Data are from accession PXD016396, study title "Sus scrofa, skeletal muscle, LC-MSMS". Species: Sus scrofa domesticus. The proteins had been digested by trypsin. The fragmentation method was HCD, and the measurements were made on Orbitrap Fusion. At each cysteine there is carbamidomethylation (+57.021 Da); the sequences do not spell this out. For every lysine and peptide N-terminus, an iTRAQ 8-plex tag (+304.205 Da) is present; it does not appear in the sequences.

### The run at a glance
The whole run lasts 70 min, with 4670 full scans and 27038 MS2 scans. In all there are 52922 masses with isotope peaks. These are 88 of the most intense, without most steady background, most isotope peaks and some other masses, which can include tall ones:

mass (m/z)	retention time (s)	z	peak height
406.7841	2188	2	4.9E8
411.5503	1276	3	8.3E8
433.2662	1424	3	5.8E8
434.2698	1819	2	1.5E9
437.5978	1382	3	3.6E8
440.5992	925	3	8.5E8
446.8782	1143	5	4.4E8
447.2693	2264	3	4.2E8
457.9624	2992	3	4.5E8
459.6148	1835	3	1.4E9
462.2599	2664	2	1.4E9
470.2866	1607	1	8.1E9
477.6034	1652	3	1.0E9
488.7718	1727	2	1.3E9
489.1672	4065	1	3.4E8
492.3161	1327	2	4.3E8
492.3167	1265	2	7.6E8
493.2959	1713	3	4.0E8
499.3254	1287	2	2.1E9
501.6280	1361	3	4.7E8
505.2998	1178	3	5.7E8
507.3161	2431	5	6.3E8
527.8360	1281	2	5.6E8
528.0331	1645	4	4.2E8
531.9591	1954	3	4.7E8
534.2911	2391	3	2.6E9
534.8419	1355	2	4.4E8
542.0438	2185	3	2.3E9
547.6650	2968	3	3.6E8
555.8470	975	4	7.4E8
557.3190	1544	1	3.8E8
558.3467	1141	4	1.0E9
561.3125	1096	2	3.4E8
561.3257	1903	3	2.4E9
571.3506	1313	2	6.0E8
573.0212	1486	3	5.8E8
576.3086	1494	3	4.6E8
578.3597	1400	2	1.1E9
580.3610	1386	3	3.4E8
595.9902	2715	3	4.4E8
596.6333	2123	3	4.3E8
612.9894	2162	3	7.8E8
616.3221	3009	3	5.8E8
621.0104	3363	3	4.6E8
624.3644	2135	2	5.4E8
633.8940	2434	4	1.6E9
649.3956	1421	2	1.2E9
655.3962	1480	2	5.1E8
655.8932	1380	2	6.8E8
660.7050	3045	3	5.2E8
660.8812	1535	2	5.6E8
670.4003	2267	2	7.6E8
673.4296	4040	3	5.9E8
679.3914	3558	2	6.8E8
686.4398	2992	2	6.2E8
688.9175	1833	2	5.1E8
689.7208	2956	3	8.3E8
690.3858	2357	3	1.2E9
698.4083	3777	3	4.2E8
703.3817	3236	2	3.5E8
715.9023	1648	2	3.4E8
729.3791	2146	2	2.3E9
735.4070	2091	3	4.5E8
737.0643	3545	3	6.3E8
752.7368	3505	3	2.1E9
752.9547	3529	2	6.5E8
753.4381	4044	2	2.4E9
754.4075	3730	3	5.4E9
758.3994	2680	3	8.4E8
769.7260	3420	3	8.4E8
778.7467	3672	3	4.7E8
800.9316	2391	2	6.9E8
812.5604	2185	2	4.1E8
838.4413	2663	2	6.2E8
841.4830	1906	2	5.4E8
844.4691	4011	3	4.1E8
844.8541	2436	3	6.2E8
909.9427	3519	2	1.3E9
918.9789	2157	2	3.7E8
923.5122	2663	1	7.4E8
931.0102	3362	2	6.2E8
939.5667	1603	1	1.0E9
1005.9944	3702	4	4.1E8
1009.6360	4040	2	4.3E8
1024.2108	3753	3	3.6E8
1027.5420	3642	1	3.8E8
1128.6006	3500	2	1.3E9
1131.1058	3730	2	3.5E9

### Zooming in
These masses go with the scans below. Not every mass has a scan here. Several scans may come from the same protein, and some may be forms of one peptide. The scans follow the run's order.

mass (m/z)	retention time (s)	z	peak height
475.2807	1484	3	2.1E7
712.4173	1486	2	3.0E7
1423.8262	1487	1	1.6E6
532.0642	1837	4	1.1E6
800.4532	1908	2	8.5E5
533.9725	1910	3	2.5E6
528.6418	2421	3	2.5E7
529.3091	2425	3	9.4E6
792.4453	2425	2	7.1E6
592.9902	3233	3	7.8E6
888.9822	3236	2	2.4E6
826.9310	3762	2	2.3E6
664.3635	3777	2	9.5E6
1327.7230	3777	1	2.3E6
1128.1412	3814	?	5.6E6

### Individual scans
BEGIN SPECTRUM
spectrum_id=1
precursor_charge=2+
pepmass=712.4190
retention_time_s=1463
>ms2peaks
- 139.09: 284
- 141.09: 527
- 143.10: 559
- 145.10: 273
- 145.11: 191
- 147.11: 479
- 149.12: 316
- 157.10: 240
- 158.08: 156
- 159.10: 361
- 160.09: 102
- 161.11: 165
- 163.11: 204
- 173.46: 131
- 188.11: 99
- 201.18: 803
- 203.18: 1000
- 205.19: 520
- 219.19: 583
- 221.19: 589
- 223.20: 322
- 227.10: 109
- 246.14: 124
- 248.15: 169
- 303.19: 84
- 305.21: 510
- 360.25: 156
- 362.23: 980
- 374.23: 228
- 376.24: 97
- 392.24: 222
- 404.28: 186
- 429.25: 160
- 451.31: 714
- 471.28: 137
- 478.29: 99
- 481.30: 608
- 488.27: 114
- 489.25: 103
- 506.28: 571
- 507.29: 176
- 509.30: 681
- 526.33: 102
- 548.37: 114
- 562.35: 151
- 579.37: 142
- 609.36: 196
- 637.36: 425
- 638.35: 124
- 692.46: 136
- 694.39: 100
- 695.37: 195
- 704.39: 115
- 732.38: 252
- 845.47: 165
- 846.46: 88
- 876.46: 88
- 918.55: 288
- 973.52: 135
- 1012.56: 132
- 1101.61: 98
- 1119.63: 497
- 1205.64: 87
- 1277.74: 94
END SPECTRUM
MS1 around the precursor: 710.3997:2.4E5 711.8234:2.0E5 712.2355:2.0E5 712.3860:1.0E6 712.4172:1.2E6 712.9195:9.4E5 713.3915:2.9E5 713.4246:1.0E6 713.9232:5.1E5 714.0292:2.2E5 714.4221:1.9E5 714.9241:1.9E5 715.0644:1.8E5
Peak annotations:
y1: 451.31
y2: 579.37
y3: 692.46
y5: 918.55
b1: 392.24
b2: 506.28
b4: 732.38
b5: 845.47
b6: 973.52
y2-NH3: 562.35
b2-H2O: 488.27
b2-NH3: 489.25
a2: 478.29
Plausible peptides: {"SNPELQK": "high"}

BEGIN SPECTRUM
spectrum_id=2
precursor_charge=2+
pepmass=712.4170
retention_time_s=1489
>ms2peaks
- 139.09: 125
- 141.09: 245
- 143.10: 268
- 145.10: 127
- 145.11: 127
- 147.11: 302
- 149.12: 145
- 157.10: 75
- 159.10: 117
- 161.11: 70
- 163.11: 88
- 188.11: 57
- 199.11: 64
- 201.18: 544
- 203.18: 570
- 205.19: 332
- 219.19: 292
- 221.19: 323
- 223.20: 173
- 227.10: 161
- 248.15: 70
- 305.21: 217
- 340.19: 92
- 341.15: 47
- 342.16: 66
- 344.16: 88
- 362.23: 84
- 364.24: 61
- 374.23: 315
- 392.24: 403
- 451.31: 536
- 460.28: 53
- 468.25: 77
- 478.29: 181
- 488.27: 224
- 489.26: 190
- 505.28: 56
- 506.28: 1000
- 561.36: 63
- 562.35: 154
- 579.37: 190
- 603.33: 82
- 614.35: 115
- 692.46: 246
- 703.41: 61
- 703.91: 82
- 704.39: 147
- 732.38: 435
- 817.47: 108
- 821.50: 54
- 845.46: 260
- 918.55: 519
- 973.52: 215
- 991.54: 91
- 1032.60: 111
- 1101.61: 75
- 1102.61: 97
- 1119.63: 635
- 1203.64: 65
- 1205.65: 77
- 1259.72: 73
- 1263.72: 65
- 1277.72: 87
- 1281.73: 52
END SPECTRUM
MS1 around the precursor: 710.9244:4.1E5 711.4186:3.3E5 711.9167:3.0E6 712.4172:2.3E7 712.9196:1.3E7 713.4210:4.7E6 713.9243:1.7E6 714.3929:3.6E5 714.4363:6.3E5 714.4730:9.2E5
The same precursor as scan 1 and at about the same time. Recurring here: that scan's b2, b4, b5, b6, y1, y2, y3 and y5.
Peak annotations:
y1: 451.31
y2: 579.37
y3: 692.46
y4: 821.50
y5: 918.55
y6: 1032.60
b1: 392.24
b2: 506.28
b3: 603.33
b4: 732.38
b5: 845.46
b6: 973.52
y2-H2O: 561.36
y2-NH3: 562.35
b2-H2O: 488.27
b2-NH3: 489.26
a1: 364.24
a2: 478.29
a4: 704.39
a5: 817.47
parent-H2O++: 703.41
parent-NH3++: 703.91
internal PE-CO: 199.11
internal PE: 227.10
internal PELQ: 468.25
Plausible peptides: {"SNPELQK": "high"}

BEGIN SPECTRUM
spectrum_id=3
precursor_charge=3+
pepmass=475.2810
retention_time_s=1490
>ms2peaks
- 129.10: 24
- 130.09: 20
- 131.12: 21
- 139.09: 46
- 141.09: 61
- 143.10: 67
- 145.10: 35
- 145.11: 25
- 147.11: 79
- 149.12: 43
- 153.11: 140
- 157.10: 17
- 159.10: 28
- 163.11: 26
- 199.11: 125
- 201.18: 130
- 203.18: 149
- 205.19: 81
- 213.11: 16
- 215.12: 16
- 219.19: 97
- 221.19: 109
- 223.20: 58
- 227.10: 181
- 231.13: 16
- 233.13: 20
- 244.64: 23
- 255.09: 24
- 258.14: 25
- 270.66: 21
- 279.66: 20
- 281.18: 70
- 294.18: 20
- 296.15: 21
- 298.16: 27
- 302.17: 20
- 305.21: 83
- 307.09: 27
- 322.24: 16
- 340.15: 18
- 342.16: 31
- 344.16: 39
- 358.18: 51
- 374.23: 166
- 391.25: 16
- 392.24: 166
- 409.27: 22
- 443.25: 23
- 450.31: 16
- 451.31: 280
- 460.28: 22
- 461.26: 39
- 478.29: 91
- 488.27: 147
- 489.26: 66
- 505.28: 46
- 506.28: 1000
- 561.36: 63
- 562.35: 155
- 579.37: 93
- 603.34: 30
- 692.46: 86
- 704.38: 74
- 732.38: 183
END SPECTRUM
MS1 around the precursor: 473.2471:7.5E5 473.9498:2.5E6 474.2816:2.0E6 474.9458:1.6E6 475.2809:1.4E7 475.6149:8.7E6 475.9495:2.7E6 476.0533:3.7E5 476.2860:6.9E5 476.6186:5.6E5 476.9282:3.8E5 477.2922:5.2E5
The same neutral mass as scan 2, at another charge and at about the same time. Shared peaks include scan 2's b1, b2, b3, b4, y1, y2 and y3.
Peak annotations:
y1: 451.31
y2: 579.37
y3: 692.46
b1: 392.24
b2: 506.28
b3: 603.34
b4: 732.38
y2-H2O: 561.36
y2-NH3: 562.35
b2-H2O: 488.27
a2: 478.29
a4: 704.38
cleaved tag: 305.21
Plausible peptides: {"SNPELQK": "high"}

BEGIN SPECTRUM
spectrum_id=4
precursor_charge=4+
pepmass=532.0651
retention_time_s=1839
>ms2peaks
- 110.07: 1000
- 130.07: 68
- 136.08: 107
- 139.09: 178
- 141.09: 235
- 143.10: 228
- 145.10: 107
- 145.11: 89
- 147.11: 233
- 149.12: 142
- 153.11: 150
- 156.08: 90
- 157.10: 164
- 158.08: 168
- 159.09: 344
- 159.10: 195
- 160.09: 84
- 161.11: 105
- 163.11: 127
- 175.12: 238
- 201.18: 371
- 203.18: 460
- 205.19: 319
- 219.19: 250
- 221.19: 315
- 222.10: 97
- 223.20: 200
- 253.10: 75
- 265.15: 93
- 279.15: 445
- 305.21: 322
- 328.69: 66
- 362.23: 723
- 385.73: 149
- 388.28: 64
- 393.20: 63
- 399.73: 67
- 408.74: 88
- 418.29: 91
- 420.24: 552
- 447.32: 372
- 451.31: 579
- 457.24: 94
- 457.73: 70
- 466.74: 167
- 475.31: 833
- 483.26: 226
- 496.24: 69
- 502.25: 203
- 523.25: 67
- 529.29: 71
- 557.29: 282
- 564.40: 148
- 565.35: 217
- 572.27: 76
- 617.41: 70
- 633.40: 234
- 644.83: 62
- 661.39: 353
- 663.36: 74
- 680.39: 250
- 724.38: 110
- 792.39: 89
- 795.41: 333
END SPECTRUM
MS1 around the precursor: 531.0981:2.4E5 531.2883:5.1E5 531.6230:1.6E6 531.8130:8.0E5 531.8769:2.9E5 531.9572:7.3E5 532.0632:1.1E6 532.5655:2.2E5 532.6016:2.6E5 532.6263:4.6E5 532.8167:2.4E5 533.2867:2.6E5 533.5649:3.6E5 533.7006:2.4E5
Peak annotations:
y1: 451.31
y2: 564.40
b1: 420.24
b2: 557.29
b2++: 279.15
b3++: 328.69
b4++: 393.20
b7++: 724.38
b7+++: 483.26
a2: 529.29
internal KDD: 663.36
Imm-H: 110.07
Plausible peptides: {"DHVEKDDIIK isolated at M+1": "high"}

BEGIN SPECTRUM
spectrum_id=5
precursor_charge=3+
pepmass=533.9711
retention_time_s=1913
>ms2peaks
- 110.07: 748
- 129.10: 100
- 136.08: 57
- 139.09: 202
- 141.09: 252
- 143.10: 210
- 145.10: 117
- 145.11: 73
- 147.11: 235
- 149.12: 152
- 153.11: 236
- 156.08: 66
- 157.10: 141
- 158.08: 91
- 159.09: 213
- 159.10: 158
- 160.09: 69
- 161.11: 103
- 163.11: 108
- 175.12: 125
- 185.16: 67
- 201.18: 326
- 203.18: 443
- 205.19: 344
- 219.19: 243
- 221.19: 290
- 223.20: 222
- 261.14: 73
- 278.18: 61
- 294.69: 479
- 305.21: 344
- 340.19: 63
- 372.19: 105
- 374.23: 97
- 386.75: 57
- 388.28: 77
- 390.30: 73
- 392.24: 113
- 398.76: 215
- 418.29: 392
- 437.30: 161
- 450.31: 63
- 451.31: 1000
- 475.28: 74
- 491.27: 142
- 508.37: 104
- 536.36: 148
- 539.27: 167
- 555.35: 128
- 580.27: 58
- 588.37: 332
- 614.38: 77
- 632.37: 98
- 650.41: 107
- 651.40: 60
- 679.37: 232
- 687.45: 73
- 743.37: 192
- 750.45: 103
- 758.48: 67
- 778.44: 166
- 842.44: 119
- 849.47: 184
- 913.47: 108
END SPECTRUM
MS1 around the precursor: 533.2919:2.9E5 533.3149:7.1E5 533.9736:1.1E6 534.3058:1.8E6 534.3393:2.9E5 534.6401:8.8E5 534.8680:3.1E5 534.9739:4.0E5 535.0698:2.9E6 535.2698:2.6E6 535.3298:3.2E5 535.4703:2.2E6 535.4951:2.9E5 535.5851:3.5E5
Peak annotations:
y1: 451.31
y2: 588.37
y2++: 294.69
y3: 687.45
y4: 758.48
b1: 392.24
b2: 539.27
b4: 743.37
b5: 842.44
b6: 913.47
b2-CH4SO: 475.28
b4-CH4SO: 679.37
b5-CH4SO: 778.44
b6-CH4SO: 849.47
Imm-H: 110.07
Plausible peptides: {"SM(ox)FGVAVHK": "high"}

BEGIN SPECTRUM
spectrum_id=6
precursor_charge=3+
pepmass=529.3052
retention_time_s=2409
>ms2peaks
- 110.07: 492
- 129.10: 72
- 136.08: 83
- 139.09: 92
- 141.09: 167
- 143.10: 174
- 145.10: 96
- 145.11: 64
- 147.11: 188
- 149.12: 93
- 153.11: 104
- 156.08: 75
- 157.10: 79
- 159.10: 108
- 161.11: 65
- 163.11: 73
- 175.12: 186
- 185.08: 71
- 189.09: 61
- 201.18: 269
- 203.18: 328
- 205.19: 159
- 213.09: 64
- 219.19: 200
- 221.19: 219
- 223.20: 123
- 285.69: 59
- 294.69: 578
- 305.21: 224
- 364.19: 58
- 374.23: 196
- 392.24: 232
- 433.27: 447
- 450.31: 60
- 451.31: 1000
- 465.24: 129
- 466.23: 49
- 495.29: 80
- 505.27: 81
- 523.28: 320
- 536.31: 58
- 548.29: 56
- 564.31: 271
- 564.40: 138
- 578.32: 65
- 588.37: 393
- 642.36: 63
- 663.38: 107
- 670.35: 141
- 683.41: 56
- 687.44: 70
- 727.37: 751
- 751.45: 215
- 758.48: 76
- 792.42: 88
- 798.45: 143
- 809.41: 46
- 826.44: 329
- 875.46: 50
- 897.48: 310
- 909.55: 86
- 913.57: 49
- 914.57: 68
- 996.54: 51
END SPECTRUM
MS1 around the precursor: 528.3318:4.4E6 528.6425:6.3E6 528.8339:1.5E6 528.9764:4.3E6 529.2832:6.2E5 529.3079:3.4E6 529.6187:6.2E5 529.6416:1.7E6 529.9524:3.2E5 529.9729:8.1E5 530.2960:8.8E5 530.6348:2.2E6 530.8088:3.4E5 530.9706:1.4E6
Peak annotations:
y1: 451.31
y2: 588.37
y2++: 294.69
y3: 687.44
y4: 758.48
y6: 914.57
b1: 392.24
b2: 523.28
b3: 670.35
b4: 727.37
b5: 826.44
b6: 897.48
b7: 996.54
b2-H2O: 505.27
a2: 495.29
a3: 642.36
a5: 798.45
internal GV-CO: 129.10
internal GV: 157.10
Imm-H: 110.07
Plausible peptides: {"SMFGVAVHK isolated at M+2": "fairly high"}

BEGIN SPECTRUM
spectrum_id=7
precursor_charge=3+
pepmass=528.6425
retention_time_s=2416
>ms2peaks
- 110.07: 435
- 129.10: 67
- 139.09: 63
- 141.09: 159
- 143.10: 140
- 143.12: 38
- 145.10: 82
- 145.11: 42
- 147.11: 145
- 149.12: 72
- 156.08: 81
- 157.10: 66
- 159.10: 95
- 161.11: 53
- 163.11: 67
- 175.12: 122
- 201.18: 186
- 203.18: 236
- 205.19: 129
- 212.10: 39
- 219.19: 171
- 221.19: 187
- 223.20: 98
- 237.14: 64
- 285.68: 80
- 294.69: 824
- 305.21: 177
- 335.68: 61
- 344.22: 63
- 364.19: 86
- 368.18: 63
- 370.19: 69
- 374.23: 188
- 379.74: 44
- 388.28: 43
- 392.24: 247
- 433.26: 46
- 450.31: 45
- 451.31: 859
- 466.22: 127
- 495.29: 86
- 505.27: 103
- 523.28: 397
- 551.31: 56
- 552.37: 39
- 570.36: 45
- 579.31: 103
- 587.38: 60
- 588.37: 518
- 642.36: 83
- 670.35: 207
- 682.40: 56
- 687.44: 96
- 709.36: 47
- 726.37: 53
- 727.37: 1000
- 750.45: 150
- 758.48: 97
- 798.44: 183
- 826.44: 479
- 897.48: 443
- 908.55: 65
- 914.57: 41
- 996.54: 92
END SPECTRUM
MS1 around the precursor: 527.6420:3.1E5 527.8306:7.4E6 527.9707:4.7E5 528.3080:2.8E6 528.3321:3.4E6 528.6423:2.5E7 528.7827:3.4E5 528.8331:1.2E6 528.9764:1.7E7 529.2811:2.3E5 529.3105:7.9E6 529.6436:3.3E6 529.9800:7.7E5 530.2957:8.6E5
Relative to scan 5, this peptide measures about 15.99 Da lighter. Shared peaks include scan 5's b1, y1, y2, y2++, y3 and y4. Shifted by that mass: that scan's b2 to 523.28, b4 to 727.37, b5 to 826.44, b6 to 897.48.
Peak annotations:
y1: 451.31
y2: 588.37
y2++: 294.69
y3: 687.44
y3++: 344.22
y4: 758.48
y4++: 379.74
y6: 914.57
b1: 392.24
b2: 523.28
b3: 670.35
b4: 727.37
b5: 826.44
b6: 897.48
b7: 996.54
y2-H2O: 570.36
b2-H2O: 505.27
b4-H2O: 709.36
a2: 495.29
a3: 642.36
a5: 798.44
internal GV-CO: 129.10
internal GV: 157.10
internal VH: 237.14
Imm-H: 110.07
Plausible peptides: {"SMFGVAVHK": "high"}

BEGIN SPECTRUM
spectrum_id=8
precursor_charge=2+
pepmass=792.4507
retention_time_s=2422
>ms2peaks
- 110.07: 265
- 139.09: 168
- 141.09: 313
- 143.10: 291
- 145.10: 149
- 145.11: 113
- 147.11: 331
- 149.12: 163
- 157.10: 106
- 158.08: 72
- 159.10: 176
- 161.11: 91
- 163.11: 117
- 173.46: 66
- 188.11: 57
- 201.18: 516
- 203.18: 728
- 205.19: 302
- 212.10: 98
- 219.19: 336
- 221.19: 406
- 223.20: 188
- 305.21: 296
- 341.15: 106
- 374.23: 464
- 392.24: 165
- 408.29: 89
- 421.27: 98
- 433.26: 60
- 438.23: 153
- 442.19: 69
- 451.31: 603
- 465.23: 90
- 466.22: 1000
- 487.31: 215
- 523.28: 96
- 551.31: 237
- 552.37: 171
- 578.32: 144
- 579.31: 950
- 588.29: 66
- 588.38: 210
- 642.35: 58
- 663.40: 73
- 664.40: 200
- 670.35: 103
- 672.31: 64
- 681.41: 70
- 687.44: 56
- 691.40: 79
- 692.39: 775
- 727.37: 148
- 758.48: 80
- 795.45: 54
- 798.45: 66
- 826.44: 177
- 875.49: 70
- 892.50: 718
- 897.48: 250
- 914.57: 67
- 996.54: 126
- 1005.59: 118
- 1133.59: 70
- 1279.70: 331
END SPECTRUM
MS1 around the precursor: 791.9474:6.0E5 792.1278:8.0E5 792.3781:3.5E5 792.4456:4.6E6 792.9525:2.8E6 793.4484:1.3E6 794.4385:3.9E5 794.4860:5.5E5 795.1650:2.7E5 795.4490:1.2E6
Same neutral mass as scan 7, at another charge and at about the same time. Recurring here: scan 7's b5, b6, b7, y1, y2, y3, y4 and y6.
Peak annotations:
y1: 451.31
y2: 588.38
y3: 687.44
y4: 758.48
y6: 914.57
b1: 392.24
b2: 523.28
b3: 670.35
b4: 727.37
b5: 826.44
b6: 897.48
b7: 996.54
b8: 1133.59
a3: 642.35
a5: 798.45
Imm-H: 110.07
Plausible peptides: {"SMFGVAVHK": "fairly high"}

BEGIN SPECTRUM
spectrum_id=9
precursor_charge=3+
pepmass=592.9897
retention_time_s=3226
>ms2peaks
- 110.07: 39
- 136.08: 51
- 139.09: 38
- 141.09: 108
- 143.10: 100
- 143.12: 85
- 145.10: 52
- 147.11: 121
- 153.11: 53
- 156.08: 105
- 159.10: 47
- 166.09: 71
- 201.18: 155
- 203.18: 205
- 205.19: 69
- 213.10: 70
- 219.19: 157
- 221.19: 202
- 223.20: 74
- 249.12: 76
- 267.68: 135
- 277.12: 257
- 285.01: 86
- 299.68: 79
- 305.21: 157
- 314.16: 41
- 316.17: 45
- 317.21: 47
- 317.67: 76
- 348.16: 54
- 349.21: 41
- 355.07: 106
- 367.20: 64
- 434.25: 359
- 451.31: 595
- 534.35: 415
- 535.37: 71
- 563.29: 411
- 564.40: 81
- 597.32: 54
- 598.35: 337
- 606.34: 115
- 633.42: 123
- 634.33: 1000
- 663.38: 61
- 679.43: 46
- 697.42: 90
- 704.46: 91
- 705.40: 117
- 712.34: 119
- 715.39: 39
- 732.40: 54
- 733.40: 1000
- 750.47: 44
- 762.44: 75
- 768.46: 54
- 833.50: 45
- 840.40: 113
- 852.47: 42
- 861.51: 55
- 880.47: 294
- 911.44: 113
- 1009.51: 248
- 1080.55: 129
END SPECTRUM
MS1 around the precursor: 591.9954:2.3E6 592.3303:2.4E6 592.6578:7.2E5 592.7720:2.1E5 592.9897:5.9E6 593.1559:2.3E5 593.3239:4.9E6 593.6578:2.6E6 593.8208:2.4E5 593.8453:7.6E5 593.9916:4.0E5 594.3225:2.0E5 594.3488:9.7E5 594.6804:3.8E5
Peak annotations:
y1: 451.31
y2: 598.35
y2++: 299.68
y3: 697.42
y3++: 349.21
y4: 768.46
b1: 434.25
b2: 563.29
b3: 634.33
b4: 733.40
b5: 880.47
b6: 1009.51
b7: 1080.55
y2-CH4SO: 534.35
y2-CH4SO++: 267.68
y3-CH4SO: 633.42
y3-CH4SO++: 317.21
y4-CH4SO: 704.46
y5-CH4SO: 833.50
b4-H2O: 715.39
a3: 606.34
a4: 705.40
a5: 852.47
internal FE-CO: 249.12
internal FE: 277.12
internal FEA: 348.16
Plausible peptides: {"EEAVFEAVM(ox)K": "high"}

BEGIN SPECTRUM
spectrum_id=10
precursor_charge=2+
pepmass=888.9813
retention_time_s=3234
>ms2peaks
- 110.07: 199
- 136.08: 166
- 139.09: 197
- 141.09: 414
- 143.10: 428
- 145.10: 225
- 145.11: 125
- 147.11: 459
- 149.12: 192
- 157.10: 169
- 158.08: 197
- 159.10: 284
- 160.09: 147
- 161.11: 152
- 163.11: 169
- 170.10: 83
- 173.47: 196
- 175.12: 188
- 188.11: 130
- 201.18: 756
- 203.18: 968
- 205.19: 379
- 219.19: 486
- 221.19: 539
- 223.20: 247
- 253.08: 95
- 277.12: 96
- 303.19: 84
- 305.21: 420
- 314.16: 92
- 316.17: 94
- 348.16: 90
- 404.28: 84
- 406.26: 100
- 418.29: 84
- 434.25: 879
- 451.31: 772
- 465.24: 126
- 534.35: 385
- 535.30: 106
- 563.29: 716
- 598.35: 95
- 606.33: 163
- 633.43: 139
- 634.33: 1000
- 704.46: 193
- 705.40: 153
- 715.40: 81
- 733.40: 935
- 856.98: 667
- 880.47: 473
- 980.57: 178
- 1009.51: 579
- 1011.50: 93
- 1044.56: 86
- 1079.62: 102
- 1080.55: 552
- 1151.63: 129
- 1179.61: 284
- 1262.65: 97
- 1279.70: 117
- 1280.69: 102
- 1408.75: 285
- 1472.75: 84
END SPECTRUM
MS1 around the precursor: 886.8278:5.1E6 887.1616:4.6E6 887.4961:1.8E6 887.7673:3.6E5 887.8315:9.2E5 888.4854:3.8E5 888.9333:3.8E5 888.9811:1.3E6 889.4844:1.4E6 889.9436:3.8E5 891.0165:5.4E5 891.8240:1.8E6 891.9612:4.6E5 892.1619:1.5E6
Same neutral mass as scan 9, in a different charge state and at about the same time. Shared peaks include that scan's b2, b3, b4, b5, b6, b7, y1 and y2.
Peak annotations:
y1: 451.31
y2: 598.35
y6: 1044.56
b1: 434.25
b2: 563.29
b3: 634.33
b4: 733.40
b5: 880.47
b6: 1009.51
b7: 1080.55
b8: 1179.61
y2-CH4SO: 534.35
y6-CH4SO: 980.57
y9-CH4SO: 1279.70
b4-H2O: 715.40
b9-CH4SO: 1262.65
a1: 406.26
a2: 535.30
a3: 606.33
a4: 705.40
parent-CH4SO++: 856.98
cleaved tag: 305.21
Plausible peptides: {"EEAVFEAVM(ox)K": "high"}

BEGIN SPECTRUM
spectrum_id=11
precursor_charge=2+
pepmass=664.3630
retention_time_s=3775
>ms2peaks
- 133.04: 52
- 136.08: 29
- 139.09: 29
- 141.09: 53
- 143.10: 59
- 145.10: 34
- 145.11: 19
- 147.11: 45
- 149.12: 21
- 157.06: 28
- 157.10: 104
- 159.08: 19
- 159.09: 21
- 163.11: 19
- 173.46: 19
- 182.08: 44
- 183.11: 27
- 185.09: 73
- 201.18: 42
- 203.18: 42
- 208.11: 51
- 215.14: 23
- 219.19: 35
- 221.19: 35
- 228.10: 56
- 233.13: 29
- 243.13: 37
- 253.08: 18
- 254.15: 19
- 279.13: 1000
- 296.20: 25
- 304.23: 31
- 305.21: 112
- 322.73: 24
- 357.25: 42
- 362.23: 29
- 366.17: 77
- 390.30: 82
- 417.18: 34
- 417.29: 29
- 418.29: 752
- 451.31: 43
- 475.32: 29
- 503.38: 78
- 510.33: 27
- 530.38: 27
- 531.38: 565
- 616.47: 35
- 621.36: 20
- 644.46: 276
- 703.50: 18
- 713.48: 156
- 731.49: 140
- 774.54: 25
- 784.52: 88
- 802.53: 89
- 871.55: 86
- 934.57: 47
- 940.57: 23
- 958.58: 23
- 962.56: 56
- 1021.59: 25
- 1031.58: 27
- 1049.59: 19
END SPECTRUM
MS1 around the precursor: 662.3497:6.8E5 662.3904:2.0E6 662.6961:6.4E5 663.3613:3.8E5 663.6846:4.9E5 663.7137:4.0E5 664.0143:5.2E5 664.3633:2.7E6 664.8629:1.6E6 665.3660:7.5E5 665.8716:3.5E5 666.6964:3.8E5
Peak annotations:
y1: 182.08
y2: 279.13
y3: 366.17
b1: 418.29
b2: 531.38
b3: 644.46
b4: 731.49
b5: 802.53
b6: 962.56
b7: 1049.59
b4-H2O: 713.48
b5-H2O: 784.52
b7-H2O: 1031.58
a1: 390.30
a2: 503.38
a3: 616.47
a4: 703.50
a5: 774.54
a6: 934.57
internal SP-CO: 157.10
internal SA: 159.08
internal SP: 185.09
Imm-C(cam): 133.04
Imm-Y: 136.08
Plausible peptides: {"LILSACSPY": "high"}

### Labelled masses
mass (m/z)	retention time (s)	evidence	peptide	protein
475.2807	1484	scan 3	SNPELQK	KLHL41
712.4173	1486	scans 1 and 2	SNPELQK	KLHL41
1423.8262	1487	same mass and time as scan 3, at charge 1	SNPELQK	KLHL41
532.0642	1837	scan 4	DHVEKDDIIK isolated at M+1	KLHL41
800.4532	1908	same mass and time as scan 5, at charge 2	SM(ox)FGVAVHK	KLHL41
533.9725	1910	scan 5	SM(ox)FGVAVHK	KLHL41
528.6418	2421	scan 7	SMFGVAVHK	KLHL41
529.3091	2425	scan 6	SMFGVAVHK isolated at M+2	KLHL41
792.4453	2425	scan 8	SMFGVAVHK	KLHL41
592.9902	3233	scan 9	EEAVFEAVM(ox)K	KLHL41
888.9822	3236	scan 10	EEAVFEAVM(ox)K	KLHL41
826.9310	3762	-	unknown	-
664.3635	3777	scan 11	LILSACSPY	KLHL41
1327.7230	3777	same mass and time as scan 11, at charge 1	LILSACSPY	KLHL41
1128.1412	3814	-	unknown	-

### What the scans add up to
- Scans 1, 2, 3, 4, 5, 6, 7, 8, 9, 10 and 11: 5 peptides of BBSome complex member BBS5 (KLHL41, A0A8D0JKT1). These scans cover residues 391-399, 535-544, 576-592 and 828-836 of its 948 residues.